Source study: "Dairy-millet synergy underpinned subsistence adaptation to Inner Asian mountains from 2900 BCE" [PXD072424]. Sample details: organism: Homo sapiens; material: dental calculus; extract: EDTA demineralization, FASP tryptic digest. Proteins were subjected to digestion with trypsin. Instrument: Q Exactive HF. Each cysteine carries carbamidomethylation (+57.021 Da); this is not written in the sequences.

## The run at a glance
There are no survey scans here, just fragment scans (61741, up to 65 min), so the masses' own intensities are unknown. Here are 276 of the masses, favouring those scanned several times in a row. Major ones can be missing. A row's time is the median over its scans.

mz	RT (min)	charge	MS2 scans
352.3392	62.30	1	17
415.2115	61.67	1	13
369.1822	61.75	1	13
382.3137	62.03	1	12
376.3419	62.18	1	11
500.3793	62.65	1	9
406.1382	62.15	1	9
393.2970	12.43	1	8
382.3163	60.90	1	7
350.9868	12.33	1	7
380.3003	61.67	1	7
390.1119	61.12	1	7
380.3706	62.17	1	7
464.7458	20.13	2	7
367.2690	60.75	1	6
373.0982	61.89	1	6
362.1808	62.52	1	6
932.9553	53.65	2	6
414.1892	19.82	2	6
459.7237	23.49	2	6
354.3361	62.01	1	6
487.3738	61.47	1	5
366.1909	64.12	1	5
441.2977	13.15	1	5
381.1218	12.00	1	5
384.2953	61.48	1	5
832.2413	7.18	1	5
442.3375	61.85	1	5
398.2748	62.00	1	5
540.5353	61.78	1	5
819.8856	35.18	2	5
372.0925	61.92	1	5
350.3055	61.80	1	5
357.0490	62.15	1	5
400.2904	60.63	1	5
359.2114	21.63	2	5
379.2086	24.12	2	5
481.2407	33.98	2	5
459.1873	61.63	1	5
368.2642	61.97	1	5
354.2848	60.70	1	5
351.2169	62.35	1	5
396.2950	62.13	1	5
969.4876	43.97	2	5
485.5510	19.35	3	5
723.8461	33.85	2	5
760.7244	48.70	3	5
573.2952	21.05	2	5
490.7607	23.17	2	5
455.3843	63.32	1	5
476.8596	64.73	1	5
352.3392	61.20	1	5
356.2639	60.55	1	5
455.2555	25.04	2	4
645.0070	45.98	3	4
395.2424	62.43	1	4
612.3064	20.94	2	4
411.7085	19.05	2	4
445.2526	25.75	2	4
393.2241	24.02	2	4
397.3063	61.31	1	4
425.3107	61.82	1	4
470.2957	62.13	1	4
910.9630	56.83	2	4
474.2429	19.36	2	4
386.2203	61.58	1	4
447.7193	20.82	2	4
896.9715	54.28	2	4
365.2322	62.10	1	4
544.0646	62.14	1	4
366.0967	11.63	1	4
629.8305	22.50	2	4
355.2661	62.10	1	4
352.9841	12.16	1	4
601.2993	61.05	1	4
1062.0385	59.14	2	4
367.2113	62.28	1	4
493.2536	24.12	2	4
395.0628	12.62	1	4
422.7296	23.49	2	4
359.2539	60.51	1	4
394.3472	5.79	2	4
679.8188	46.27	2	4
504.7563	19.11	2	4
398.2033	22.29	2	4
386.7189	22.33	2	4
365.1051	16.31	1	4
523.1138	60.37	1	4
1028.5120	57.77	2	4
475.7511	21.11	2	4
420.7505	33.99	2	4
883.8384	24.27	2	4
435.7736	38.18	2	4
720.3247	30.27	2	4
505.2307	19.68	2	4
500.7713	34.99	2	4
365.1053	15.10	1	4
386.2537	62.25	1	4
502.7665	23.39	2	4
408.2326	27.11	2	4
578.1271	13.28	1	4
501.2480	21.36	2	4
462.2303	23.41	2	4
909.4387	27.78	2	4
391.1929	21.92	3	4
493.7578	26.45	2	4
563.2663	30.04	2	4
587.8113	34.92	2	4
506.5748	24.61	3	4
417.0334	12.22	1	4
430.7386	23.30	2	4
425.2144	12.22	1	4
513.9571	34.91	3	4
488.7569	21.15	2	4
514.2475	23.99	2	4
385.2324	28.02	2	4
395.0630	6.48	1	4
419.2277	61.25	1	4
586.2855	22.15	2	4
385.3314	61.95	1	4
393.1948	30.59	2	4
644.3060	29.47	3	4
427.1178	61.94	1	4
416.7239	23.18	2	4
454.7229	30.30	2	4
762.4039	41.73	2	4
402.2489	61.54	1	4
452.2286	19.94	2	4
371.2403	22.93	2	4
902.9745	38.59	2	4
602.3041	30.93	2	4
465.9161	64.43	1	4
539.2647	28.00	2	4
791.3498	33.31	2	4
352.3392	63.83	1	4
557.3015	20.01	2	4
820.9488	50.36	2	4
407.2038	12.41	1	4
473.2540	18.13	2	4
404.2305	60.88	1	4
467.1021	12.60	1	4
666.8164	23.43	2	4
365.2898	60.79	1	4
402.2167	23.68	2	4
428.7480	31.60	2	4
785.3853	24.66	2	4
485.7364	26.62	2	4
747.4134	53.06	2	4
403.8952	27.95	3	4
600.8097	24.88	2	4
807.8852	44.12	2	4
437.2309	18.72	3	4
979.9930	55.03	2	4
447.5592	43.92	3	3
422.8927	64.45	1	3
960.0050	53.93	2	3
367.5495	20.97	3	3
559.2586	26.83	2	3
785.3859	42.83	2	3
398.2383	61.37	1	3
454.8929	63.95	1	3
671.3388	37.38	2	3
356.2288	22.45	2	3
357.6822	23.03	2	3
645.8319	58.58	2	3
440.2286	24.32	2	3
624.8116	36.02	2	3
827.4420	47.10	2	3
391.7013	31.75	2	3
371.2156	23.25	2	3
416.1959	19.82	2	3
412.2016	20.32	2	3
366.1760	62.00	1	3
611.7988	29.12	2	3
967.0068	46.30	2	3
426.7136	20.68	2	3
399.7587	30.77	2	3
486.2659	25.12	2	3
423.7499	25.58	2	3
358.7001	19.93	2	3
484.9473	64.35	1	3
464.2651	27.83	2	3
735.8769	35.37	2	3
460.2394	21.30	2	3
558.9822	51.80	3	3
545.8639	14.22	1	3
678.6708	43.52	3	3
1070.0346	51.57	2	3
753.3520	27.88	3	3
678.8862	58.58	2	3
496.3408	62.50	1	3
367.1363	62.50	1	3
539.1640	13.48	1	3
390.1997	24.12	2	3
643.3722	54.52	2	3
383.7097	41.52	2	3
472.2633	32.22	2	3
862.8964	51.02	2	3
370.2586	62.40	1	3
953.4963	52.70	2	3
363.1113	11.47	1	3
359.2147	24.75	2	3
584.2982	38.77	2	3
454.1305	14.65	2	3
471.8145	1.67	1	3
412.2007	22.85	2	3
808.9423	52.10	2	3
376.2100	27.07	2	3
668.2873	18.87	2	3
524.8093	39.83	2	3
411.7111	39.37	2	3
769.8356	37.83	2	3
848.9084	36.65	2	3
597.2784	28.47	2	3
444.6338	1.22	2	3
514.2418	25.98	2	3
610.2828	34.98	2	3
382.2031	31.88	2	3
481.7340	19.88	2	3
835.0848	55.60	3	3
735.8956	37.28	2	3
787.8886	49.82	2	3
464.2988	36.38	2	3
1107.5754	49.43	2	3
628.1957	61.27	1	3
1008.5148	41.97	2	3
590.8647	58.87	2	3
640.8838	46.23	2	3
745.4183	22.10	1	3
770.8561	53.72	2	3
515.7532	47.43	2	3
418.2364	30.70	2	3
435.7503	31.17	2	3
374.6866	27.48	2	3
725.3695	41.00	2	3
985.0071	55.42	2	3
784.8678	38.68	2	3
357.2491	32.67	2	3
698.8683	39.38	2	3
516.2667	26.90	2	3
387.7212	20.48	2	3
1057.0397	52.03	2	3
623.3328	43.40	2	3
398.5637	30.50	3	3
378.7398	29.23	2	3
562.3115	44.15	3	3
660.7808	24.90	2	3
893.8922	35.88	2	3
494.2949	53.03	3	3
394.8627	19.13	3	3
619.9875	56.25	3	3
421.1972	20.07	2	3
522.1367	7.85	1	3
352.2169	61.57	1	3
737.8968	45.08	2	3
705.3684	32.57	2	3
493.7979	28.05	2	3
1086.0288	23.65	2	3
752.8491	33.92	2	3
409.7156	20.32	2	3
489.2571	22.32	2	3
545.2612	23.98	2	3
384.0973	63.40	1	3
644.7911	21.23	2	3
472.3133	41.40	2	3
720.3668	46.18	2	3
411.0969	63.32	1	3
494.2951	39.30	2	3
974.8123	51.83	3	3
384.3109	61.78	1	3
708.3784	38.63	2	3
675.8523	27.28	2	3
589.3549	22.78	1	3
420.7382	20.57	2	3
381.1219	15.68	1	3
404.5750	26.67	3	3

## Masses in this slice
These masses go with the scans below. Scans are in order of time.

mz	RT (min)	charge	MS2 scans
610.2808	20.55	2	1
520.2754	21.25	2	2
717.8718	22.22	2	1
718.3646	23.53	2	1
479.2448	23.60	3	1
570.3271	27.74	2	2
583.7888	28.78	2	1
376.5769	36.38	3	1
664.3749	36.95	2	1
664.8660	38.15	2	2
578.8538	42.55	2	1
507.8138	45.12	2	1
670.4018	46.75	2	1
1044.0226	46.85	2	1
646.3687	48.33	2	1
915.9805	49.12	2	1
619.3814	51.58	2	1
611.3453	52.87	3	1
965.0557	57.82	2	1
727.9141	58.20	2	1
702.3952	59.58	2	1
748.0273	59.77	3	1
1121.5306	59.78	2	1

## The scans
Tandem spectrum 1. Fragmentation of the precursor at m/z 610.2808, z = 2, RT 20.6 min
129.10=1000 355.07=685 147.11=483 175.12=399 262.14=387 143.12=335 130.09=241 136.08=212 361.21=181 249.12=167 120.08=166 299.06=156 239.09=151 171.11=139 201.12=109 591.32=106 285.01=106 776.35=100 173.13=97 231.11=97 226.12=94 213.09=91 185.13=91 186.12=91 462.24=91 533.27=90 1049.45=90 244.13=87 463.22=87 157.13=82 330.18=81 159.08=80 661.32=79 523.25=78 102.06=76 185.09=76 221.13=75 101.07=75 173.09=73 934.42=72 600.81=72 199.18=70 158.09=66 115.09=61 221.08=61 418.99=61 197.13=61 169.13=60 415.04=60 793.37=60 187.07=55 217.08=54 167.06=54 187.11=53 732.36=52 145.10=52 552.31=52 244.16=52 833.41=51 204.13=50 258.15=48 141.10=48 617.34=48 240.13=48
Putative IDs:
* GLDGTDQATADR [high, 99%]
Labelled peaks: imm(Q) = 101.07; a2 = 143.12; y1-17 = 158.09; b2 = 171.11; y1 = 175.12; a3 = 258.15; y5 = 533.27; y6 = 661.32; y7 = 776.35; y9 = 934.42; y10 = 1049.45

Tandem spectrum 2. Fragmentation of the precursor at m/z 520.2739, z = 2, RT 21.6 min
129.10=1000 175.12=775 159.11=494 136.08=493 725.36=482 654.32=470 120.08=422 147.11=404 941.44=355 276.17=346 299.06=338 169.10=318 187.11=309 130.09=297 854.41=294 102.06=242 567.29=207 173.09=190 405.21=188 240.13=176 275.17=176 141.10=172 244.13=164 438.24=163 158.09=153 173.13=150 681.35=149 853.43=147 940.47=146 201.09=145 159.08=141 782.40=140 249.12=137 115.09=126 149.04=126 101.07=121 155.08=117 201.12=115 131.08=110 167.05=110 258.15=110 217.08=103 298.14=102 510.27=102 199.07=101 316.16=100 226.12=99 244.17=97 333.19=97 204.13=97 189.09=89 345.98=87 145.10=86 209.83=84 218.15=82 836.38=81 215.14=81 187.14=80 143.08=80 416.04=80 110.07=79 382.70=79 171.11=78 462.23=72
Putative IDs:
* VSATGSVYAGK [high, 99%]
Labelled peaks: y1-18 = 129.10; y1-17 = 130.09; imm(Y) = 136.08; y1 = 147.11; a2 = 159.11; b2-18 = 169.10; b2 = 187.11; y2 = 204.13; internal GSV-18 = 226.12; b3-18 = 240.13; internal GSV = 244.13; b3 = 258.15; y3 = 275.17; y8-18^2+ = 382.70; y4 = 438.24; y10-17^2+ = 462.23; y7 = 681.35; y8 = 782.40; y9 = 853.43; y10 = 940.47

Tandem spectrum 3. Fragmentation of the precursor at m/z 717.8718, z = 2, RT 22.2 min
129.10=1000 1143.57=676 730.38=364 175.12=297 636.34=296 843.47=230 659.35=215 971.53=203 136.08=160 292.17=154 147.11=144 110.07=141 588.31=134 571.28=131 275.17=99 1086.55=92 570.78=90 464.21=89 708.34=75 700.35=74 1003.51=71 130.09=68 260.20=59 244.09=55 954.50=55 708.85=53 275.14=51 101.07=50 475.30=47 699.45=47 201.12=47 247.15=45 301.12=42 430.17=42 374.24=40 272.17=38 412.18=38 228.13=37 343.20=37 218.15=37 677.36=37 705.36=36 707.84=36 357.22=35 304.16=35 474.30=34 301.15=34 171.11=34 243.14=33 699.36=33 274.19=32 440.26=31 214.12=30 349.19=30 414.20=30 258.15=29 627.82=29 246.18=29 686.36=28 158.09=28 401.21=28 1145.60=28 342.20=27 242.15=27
Putative IDs:
* YKGDQLAAGQVER [high, 99%]
Labelled peaks: imm(Q) = 101.07; imm(Y) = 136.08; y1-17 = 158.09; y1 = 175.12; internal QV = 228.13; internal QL = 242.15; internal DQ = 244.09; b2-17 = 275.14; b2 = 292.17; y2 = 304.16; b3 = 349.19; internal GDQL = 414.20; b4 = 464.21; y5-17 = 571.28; y5 = 588.31; y12-17^2+ = 627.82; y12^2+ = 636.34; y6 = 659.35; a6 = 677.36; b6 = 705.36; y7 = 730.38; y8 = 843.47; y9-17 = 954.50; y9 = 971.53; y10 = 1086.55; y11 = 1143.57

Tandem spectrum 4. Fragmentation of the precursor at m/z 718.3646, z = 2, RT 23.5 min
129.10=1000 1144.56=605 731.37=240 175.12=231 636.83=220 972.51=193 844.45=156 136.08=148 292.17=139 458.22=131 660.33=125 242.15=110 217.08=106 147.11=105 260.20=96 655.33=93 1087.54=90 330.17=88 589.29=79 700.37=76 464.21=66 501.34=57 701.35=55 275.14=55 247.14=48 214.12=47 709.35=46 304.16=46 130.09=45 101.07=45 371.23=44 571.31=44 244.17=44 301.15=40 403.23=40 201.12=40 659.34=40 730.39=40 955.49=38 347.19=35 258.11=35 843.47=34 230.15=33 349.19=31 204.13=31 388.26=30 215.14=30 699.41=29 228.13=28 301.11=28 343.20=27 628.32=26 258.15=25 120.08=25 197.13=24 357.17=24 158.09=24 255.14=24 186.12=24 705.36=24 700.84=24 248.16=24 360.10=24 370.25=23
Relative to scan 3, the neutral mass is about 0.99 Da heavier. Shared peaks include scan 3's b2, b3, b4, b6, y1 and y2. Moved by the same mass: that scan's y5 to 589.29, y6 to 660.33, y7 to 731.37, y8 to 844.45, y9 to 972.51.
Putative IDs:
* YKGDQLAAGQ[+0.9840]VER [high, 98%]
Labelled peaks: imm(Q) = 101.07; imm(Y) = 136.08; y1-17 = 158.09; y1 = 175.12; internal KG = 186.12; internal QL = 242.15; internal AGQ[+0.9840] = 258.11; b2-17 = 275.14; b2 = 292.17; internal GDQ = 301.11; internal KGD = 301.15; y2 = 304.16; b3 = 349.19; internal DQL = 357.17; y3 = 403.23; b4 = 464.21; y5 = 589.29; y12-17^2+ = 628.32; y12^2+ = 636.83; y6 = 660.33; b6 = 705.36; precursor-18^2+ = 709.35; y7 = 731.37; y8 = 844.45; y9-17 = 955.49; y9 = 972.51; y10 = 1087.54; y11 = 1144.56

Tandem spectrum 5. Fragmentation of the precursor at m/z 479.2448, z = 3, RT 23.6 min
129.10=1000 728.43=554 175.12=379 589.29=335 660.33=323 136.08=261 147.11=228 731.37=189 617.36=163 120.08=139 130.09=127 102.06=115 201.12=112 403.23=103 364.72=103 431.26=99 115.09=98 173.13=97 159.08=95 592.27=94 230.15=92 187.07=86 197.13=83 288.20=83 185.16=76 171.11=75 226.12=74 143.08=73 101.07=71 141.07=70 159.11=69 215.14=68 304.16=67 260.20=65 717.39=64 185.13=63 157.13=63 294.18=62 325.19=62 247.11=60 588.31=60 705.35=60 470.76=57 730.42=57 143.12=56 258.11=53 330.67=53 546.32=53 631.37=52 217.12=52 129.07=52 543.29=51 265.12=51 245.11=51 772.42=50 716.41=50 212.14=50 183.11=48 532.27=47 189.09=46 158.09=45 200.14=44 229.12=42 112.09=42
Same neutral mass as scan 4, in a different charge state and at about the same time. Recurring here: that scan's b6, y1, y2, y3, y5, y6 and y7.
Putative IDs:
* YKGDQLAAGQ[+0.9840]VER [high, 98%]
Labelled peaks: imm(Q) = 101.07; imm(E) = 102.06; imm(R-17) = 112.09; imm(Y) = 136.08; y1-17 = 158.09; y1 = 175.12; internal AGQ[+0.9840] = 258.11; y2 = 304.16; y6^2+ = 330.67; y3 = 403.23; y4 = 532.27; y5 = 589.29; b5 = 592.27; y6 = 660.33; b6 = 705.35; y7 = 731.37

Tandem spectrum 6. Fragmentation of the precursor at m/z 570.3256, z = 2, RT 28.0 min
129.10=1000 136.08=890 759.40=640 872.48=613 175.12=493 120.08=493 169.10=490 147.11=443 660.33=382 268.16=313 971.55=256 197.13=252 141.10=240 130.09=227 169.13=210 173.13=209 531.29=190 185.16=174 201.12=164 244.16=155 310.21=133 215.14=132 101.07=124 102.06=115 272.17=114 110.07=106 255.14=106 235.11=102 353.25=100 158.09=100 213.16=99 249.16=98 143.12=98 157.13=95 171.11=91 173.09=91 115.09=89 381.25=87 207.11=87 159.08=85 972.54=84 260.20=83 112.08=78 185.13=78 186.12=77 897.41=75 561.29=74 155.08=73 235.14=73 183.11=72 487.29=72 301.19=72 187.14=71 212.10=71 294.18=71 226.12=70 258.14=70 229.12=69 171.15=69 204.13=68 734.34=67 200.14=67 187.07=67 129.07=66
Putative IDs:
* APVIVETSAPR [high, 99%]
Labelled peaks: imm(E) = 102.06; a2 = 141.10; y1-17 = 158.09; b2 = 169.10; y1 = 175.12; y2-17 = 255.14; b3 = 268.16; y2 = 272.17; internal PVI = 310.21; a4 = 353.25; b4 = 381.25; y5 = 531.29; y6 = 660.33; y7 = 759.40; y8 = 872.48; y9 = 971.55

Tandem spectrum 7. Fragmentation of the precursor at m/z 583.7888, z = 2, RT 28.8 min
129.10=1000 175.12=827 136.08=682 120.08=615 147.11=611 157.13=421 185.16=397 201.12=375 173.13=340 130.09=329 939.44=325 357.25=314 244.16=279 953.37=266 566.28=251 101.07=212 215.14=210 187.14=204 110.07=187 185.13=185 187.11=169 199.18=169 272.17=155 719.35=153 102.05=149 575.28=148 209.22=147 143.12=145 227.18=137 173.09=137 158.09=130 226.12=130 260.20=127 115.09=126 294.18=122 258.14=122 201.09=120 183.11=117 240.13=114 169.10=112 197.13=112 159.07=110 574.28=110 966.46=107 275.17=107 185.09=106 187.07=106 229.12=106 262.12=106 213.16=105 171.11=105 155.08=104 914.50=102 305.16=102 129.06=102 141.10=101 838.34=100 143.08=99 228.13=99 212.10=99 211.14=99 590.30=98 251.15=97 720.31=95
Putative IDs:
* AGVGYQ[+0.9840]SIDGAK [high, 99%]
Labelled peaks: a2 = 101.07; b2 = 129.06; y1-18 = 129.10; y1-17 = 130.09; imm(Y) = 136.08; y1 = 147.11; y2-17 = 201.12; b3 = 228.13; y3-17 = 258.14; y3 = 275.17; precursor-17^2+ = 575.28; y6 = 590.30; y7 = 719.35; y9 = 939.44

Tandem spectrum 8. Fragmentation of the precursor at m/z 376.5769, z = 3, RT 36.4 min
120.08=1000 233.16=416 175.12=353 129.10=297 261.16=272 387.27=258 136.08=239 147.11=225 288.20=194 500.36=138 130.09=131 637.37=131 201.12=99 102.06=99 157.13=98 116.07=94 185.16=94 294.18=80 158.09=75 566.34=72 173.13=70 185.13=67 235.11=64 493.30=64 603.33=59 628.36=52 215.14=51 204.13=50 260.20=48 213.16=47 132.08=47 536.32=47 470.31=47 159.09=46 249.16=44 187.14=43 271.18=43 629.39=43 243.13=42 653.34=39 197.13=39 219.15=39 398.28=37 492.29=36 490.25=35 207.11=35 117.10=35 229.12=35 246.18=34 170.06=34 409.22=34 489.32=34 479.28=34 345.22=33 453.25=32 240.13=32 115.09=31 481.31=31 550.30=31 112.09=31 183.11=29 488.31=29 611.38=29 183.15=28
Putative IDs:
* KIGVTELVLR [high, 99%]
Labelled peaks: imm(E) = 102.06; imm(R-17) = 112.09; y1-17 = 158.09; y1 = 175.12; y2-17 = 271.18; y2 = 288.20; y3 = 387.27; b4 = 398.28; b5-18 = 481.31; y4 = 500.36; y5-18 = 611.38; b6 = 628.36

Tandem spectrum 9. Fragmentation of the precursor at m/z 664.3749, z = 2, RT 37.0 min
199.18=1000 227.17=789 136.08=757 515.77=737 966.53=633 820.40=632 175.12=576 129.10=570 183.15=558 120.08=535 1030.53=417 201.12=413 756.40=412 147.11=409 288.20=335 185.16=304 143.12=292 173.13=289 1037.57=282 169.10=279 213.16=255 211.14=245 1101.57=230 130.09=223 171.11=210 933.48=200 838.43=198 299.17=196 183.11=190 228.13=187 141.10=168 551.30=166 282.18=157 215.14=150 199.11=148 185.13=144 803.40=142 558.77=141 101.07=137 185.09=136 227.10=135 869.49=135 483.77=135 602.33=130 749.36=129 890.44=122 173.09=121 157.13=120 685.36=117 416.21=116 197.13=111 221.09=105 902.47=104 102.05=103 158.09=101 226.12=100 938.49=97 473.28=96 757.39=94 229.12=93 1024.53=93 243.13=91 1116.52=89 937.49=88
Putative IDs:
* LIAPIAM[+15.9949]EQGLR [high, 99%]
Labelled peaks: imm(Q) = 101.07; imm(E) = 102.05; y1-17 = 158.09; y1 = 175.12; a2 = 199.18; b2 = 227.17; internal IAP = 282.18; y2 = 288.20; internal QGL = 299.17; y4 = 473.28; y9-64^2+ = 483.77; y9^2+ = 515.77; y10^2+ = 551.30; y5 = 602.33; y6-64 = 685.36; y6 = 749.36; y7-64 = 756.40; y7 = 820.40; y8 = 933.48; y9-64 = 966.53; y9 = 1030.53; y10-64 = 1037.57; y10 = 1101.57

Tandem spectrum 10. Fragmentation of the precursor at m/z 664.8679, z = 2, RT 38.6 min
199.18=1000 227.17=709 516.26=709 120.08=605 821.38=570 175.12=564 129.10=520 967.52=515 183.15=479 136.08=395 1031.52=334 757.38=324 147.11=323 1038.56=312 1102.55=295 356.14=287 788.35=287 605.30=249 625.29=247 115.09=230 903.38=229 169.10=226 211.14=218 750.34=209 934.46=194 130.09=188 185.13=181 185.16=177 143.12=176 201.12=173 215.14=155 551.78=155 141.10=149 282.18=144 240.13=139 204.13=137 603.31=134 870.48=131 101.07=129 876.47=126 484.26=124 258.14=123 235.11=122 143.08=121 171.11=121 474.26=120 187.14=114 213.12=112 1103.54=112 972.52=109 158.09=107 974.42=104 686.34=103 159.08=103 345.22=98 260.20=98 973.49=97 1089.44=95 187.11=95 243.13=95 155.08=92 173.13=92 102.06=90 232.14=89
Relative to scan 9, this peptide measures about 0.99 Da heavier. Shared peaks include that scan's b2 and y1. Shifted by that mass: that scan's y4 to 474.26, y5 to 603.31, y6 to 750.34, y7 to 821.38, y8 to 934.46.
Putative IDs:
* LIAPIAM[+15.9949]EQ[+0.9840]GLR [high, 99%]
Labelled peaks: imm(E) = 102.06; y1-17 = 158.09; y1 = 175.12; a2 = 199.18; b2 = 227.17; internal IAP = 282.18; y3 = 345.22; y4 = 474.26; y9-64^2+ = 484.26; y9^2+ = 516.26; y10^2+ = 551.78; y5 = 603.31; y6-64 = 686.34; y6 = 750.34; y7-64 = 757.38; y7 = 821.38; y8 = 934.46; y9-64 = 967.52; y9 = 1031.52; y10-64 = 1038.56; y10 = 1102.55

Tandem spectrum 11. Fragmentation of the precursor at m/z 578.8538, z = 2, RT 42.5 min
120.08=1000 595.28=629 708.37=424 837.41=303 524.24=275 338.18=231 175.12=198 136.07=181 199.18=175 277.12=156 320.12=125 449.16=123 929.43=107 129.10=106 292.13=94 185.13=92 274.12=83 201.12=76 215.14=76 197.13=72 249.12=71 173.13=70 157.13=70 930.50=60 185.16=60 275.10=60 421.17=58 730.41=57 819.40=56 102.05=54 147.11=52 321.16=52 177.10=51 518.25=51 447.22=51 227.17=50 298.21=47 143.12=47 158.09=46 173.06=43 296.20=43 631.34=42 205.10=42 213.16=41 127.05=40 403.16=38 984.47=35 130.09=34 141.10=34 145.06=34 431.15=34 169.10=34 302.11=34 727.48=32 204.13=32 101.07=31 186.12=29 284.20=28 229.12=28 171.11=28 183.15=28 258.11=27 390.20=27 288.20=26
Putative IDs:
* ILSIVLAGGEGK [fairly high, 90%]
Labelled peaks: imm(E) = 102.05; y1-18 = 129.10; y1-17 = 130.09; y1 = 147.11; y2-18 = 186.12; a2 = 199.18; y2 = 204.13; b2 = 227.17; b3-18 = 296.20; y4 = 390.20; y5 = 447.22; y6 = 518.25; y7 = 631.34; y8 = 730.41

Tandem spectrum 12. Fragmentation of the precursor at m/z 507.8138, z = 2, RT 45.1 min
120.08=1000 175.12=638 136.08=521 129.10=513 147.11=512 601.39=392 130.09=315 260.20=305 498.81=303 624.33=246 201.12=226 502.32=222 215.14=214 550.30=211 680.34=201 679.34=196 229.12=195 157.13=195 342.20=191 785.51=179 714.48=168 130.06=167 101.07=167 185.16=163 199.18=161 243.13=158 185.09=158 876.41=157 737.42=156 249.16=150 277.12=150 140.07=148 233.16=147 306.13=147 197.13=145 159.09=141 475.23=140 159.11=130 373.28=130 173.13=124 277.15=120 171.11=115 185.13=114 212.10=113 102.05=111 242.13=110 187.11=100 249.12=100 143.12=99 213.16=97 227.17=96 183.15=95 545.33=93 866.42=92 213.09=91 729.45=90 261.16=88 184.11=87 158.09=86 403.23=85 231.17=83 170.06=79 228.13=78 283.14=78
Putative IDs:
* QTALVELLK [high, 99%]
Labelled peaks: a1 = 101.07; imm(E) = 102.05; y1-18 = 129.10; y1-17 = 130.09; y1 = 147.11; b2-18 = 212.10; b2-17 = 213.09; y2 = 260.20; b3-18 = 283.14; internal LVE = 342.20; y3 = 373.28; precursor-18^2+ = 498.81; y4 = 502.32; y5 = 601.39; b6-18 = 624.33; y6 = 714.48; b7-18 = 737.42; y7 = 785.51

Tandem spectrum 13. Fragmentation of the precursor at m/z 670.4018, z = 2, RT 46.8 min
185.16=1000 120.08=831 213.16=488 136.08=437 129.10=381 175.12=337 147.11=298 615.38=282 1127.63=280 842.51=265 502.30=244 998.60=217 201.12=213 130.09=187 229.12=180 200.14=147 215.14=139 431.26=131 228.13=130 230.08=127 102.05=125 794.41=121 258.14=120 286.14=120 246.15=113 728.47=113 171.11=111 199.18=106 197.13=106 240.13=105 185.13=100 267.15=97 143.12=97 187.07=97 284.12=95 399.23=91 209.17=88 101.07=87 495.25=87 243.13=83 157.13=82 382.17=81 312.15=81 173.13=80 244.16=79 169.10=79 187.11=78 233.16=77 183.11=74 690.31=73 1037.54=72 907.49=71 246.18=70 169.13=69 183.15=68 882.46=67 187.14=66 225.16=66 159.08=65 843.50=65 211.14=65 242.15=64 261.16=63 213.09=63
Putative IDs:
* LVEGVNILANAVK [high, 99%]
Labelled peaks: imm(E) = 102.05; y1-18 = 129.10; y1-17 = 130.09; y1 = 147.11; a2 = 185.16; b2 = 213.16; y2 = 246.18; internal VEG = 286.14; b4 = 399.23; y4 = 431.26; y5 = 502.30; y6 = 615.38; y7 = 728.47; y8 = 842.51; y10 = 998.60; y11 = 1127.63

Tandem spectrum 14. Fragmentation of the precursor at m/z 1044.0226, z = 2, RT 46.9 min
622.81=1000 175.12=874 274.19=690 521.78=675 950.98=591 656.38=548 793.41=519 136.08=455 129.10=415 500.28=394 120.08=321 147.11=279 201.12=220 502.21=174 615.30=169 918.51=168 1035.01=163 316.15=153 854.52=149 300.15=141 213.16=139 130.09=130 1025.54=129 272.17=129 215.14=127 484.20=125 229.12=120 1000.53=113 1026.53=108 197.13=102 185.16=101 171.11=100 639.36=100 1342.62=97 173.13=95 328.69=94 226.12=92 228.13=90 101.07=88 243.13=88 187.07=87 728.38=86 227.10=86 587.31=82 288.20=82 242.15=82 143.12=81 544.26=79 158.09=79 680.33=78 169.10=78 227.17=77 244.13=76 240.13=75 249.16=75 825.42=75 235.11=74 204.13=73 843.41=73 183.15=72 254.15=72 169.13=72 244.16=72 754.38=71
Putative IDs:
* ADISDLLDSDSLADRPEVR [high, 99%]
Labelled peaks: y1-17 = 158.09; internal IS-28 = 173.13; y1 = 175.12; b2 = 187.07; internal IS = 201.12; internal PE = 227.10; internal LL = 227.17; internal DI = 229.12; y2 = 274.19; b3 = 300.15; internal DIS = 316.15; b5-18 = 484.20; y4 = 500.28; b5 = 502.21; y9^2+ = 521.78; b6 = 615.30; y11^2+ = 622.81; y5-17 = 639.36; y5 = 656.38; y12^2+ = 680.33; b7 = 728.38; y6-17 = 754.38; y14^2+ = 793.41; y7-17 = 825.42; b8 = 843.41; y17^2+ = 950.98; y9-17 = 1025.54; precursor-18^2+ = 1035.01; y12-17 = 1342.62

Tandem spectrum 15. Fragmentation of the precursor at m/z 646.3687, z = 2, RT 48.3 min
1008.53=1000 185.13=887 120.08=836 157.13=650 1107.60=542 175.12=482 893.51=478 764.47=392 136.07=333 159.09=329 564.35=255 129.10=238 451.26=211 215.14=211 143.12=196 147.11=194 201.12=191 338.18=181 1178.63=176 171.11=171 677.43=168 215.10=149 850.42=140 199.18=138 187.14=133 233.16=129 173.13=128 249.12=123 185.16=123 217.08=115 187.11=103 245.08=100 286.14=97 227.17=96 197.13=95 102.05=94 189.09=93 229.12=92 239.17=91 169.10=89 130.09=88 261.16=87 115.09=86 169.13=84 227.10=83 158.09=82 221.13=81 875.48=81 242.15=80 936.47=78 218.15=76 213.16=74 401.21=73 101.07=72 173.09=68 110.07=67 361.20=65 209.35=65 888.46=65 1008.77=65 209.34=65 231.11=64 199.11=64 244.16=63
Putative IDs:
* LAVDESLLIYR [high, 99%]
Labelled peaks: imm(E) = 102.05; imm(Y) = 136.07; internal AV-28 = 143.12; a2 = 157.13; y1-17 = 158.09; internal AV = 171.11; internal SL-28 = 173.13; y1 = 175.12; b2 = 185.13; internal VD-28 = 187.11; internal ES-28 = 189.09; internal LL-28 = 199.18; internal SL = 201.12; internal VD = 215.10; internal ES = 217.08; internal LL = 227.17; internal DE = 245.08; internal AVD = 286.14; y2 = 338.18; y3 = 451.26; y4 = 564.35; y5 = 677.43; y6 = 764.47; y7 = 893.51; y8 = 1008.53; y9 = 1107.60; y10 = 1178.63

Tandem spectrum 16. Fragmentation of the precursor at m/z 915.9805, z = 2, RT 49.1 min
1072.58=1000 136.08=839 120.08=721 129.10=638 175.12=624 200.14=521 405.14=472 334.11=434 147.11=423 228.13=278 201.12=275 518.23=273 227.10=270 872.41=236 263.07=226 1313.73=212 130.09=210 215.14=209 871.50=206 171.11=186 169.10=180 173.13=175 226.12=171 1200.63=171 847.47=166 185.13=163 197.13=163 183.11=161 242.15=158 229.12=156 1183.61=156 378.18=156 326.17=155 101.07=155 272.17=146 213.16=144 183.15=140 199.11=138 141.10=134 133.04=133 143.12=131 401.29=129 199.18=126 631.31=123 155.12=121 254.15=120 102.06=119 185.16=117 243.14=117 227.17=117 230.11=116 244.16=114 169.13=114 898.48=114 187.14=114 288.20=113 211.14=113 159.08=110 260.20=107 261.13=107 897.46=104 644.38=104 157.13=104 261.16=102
Putative IDs:
* DM[+15.9949]AALLQPQPAYDIIR [high, 99%]
Labelled peaks: imm(Q) = 101.07; imm(Y) = 136.08; y1 = 175.12; b2 = 263.07; y2 = 288.20; b3 = 334.11; y3 = 401.29; b4 = 405.14; b5 = 518.23; b6 = 631.31; y7 = 847.47; y9 = 1072.58; y10-17 = 1183.61; y10 = 1200.63; y11 = 1313.73

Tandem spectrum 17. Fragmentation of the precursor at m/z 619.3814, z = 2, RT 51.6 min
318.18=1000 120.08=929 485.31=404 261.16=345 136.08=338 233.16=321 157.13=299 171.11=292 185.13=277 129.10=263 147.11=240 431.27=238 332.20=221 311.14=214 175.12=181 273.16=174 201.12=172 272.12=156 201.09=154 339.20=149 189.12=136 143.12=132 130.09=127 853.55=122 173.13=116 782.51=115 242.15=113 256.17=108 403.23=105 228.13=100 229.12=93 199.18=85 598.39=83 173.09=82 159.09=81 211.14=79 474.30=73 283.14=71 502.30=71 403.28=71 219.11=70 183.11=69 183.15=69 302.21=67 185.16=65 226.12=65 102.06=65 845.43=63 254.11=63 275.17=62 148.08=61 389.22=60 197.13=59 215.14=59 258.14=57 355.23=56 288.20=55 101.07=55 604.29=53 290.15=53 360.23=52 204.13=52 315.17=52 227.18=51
Putative IDs:
* EAALAALLPLQK [high, 99%]
Labelled peaks: imm(Q) = 101.07; a1 = 102.06; y1-18 = 129.10; y1-17 = 130.09; y1 = 147.11; a2 = 173.09; b2 = 201.09; b3-18 = 254.11; y2-17 = 258.14; b3 = 272.12; y2 = 275.17; y4 = 485.31; y5 = 598.39; y7 = 782.51; y8 = 853.55

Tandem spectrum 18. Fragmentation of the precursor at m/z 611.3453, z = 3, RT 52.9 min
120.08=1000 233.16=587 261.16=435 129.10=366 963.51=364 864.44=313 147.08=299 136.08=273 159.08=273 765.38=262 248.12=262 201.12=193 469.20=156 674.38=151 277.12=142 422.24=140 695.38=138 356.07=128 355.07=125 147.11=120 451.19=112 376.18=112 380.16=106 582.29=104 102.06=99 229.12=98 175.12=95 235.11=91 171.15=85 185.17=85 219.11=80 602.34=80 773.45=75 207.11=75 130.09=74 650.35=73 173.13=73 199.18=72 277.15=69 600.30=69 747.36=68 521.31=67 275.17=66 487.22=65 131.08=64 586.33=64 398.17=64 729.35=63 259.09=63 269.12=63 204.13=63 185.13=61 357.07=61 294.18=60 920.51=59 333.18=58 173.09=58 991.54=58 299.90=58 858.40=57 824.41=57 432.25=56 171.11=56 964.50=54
Putative IDs:
* VKEEIIEAFVQ[+0.9840]ELRK [medium, 75%]
Labelled peaks: imm(E) = 102.06; imm(F) = 120.08; y1-18 = 129.10; y1-17 = 130.09; y1 = 147.11; y5 = 674.38; y6 = 773.45; y7 = 920.51; y8 = 991.54

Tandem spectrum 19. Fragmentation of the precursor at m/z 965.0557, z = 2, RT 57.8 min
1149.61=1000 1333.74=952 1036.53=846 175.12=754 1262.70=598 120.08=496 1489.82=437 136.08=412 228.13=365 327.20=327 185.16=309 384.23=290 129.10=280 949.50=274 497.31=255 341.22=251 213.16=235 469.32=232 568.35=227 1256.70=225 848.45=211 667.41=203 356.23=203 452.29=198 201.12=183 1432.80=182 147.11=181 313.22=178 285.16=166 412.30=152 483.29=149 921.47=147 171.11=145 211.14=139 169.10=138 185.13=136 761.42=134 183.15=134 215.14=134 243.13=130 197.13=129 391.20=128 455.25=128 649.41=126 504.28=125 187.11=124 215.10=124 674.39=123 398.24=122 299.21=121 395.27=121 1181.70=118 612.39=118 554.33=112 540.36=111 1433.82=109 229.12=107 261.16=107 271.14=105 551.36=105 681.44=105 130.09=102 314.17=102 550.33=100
Putative IDs:
* VLGGLGVAILSTSSGLLTDR [high, 99%]
Labelled peaks: internal LG = 171.11; y1 = 175.12; internal AI = 185.13; a2 = 185.16; internal LT-18 = 197.13; internal LS = 201.12; b2 = 213.16; internal LT = 215.14; internal LGG = 228.13; internal GGLG = 285.16; a4 = 299.21; b4 = 327.20; internal LGGL = 341.22; y3 = 391.20; a6 = 469.32; b6 = 497.31; y4 = 504.28; b8-18 = 649.41; b8 = 667.41; y6 = 674.39; y7 = 761.42; y8 = 848.45; y9 = 949.50; y10 = 1036.53; y11 = 1149.61; y12 = 1262.70; y13 = 1333.74; y14 = 1432.80; y15 = 1489.82

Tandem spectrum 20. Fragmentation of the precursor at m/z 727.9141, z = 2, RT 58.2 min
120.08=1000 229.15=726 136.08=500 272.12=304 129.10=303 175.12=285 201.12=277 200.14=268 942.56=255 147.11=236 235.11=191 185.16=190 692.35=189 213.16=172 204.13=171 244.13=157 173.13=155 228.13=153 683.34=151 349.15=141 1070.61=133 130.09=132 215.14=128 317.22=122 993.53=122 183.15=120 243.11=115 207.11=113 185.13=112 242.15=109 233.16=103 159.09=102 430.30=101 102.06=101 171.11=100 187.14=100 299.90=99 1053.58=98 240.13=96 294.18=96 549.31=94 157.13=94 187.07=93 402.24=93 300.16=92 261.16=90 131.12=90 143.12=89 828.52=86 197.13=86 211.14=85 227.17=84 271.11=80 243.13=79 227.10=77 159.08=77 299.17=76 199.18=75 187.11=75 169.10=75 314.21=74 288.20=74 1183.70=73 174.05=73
Putative IDs:
* DGVLQNVGLELLGK [high, 99%]
Labelled peaks: imm(E) = 102.06; y1-18 = 129.10; y1-17 = 130.09; y1 = 147.11; y2-17 = 187.11; y2 = 204.13; a3 = 244.13; b3 = 272.12; y3 = 317.22; y4 = 430.30; y8 = 828.52; y9 = 942.56; y10 = 1070.61; y11 = 1183.70

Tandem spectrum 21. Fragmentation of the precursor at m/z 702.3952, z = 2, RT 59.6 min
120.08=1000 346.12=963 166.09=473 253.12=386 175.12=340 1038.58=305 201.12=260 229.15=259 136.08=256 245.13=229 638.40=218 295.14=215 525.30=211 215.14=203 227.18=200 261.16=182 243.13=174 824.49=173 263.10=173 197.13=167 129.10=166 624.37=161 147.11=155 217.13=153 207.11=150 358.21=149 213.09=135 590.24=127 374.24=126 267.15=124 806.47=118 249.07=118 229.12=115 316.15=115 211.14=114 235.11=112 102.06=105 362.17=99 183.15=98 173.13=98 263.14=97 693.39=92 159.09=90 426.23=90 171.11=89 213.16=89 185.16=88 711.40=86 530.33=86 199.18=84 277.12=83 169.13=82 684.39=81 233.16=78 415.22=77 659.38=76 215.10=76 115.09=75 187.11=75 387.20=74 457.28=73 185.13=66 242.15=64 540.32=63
Putative IDs:
* VPTINVSLVDLSF [high, 99%]
Labelled peaks: imm(F) = 120.08; y1 = 166.09; a2 = 169.13; b2 = 197.13; y2-18 = 235.11; y2 = 253.12; internal SLVD = 415.22; internal PTIN = 426.23; b5 = 525.30; b6 = 624.37; y6 = 693.39; b7 = 711.40; b8-18 = 806.47; b8 = 824.49; b10 = 1038.58

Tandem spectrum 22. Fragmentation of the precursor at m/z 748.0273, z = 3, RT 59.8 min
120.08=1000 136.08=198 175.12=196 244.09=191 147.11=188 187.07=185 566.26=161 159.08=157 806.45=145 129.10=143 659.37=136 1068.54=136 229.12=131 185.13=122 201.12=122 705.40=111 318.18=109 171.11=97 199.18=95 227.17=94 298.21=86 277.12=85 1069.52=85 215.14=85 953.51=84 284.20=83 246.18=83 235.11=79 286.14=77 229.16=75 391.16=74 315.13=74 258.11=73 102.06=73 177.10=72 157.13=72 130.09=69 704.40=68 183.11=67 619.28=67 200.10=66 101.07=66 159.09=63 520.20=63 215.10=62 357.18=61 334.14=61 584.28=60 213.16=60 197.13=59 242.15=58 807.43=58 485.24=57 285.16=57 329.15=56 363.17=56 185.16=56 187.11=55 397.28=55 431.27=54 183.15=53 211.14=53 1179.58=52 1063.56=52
Putative IDs:
* DAGFEVVDAAAQDFFENAVVK [high, 99%]
Labelled peaks: imm(Q) = 101.07; imm(E) = 102.06; imm(F) = 120.08; y1-18 = 129.10; y1-17 = 130.09; y1 = 147.11; a2 = 159.08; internal AV = 171.11; b2 = 187.07; internal VD-28 = 187.11; internal AQ = 200.10; internal EV-28 = 201.12; internal VD = 215.10; internal EV = 229.12; y2-17 = 229.16; b3 = 244.09; y2 = 246.18; internal DAA = 258.11; internal FE = 277.12; internal NAV = 285.16; internal VDA = 286.14; internal AQD = 315.13; internal DAAA = 329.15; internal GFE = 334.14; internal VDAA = 357.18; a4 = 363.17; b4 = 391.16; b5 = 520.20; b6 = 619.28; y6 = 659.37; y7 = 806.45; y8 = 953.51; y9 = 1068.54; y10-17 = 1179.58

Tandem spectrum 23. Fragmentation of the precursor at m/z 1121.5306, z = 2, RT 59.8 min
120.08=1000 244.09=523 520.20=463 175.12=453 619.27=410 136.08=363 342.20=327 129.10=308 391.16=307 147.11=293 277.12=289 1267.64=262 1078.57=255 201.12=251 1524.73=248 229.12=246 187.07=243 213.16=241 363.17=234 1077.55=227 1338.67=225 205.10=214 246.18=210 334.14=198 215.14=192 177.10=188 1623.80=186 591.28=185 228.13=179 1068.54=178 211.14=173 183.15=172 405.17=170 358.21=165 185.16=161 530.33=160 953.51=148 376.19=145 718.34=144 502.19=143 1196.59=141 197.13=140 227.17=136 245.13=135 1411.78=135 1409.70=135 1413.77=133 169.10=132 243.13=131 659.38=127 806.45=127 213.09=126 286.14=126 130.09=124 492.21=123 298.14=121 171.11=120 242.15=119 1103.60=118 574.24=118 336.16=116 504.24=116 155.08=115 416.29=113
The same neutral mass as scan 22, at another charge and at about the same time. The peaks in common include scan 22's b5, b6, y1, y2, y6, y7, y8 and y9.
Putative IDs:
* DAGFEVVDAAAQDFFENAVVK [high, 99%]
Labelled peaks: imm(F) = 120.08; y1-18 = 129.10; y1-17 = 130.09; y1 = 147.11; internal AV = 171.11; internal GF-28 = 177.10; b2 = 187.07; internal EV-28 = 201.12; internal GF = 205.10; internal EV = 229.12; b3 = 244.09; y2 = 246.18; internal FE = 277.12; internal VDA = 286.14; internal GFE = 334.14; a4 = 363.17; internal FEV = 376.19; b4 = 391.16; y4 = 416.29; a5 = 492.21; b5-18 = 502.19; b5 = 520.20; y5 = 530.33; a6 = 591.28; b6 = 619.27; y6 = 659.38; b7 = 718.34; y7 = 806.45; y8 = 953.51; y9 = 1068.54; y10 = 1196.59; y11 = 1267.64; y12 = 1338.67; y13 = 1409.70; y14 = 1524.73; y15 = 1623.80

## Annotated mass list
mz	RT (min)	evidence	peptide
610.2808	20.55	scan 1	GLDGTDQATADR
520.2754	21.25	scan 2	VSATGSVYAGK
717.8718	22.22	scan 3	YKGDQLAAGQVER
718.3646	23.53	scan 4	YKGDQLAAGQ[+0.9840]VER
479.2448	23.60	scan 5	YKGDQLAAGQ[+0.9840]VER
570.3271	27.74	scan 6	APVIVETSAPR
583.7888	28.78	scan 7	AGVGYQ[+0.9840]SIDGAK
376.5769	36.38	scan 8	KIGVTELVLR
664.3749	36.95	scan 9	LIAPIAM[+15.9949]EQGLR
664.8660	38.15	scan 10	LIAPIAM[+15.9949]EQ[+0.9840]GLR
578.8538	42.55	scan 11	ILSIVLAGGEGK
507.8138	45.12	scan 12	QTALVELLK
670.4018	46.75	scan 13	LVEGVNILANAVK
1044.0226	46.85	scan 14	ADISDLLDSDSLADRPEVR
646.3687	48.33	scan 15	LAVDESLLIYR
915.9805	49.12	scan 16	DM[+15.9949]AALLQPQPAYDIIR
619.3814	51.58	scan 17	EAALAALLPLQK
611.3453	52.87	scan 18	VKEEIIEAFVQ[+0.9840]ELRK (uncertain)
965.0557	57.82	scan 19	VLGGLGVAILSTSSGLLTDR
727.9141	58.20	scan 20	DGVLQNVGLELLGK
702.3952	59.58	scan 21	VPTINVSLVDLSF
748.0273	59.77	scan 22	DAGFEVVDAAAQDFFENAVVK
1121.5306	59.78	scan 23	DAGFEVVDAAAQDFFENAVVK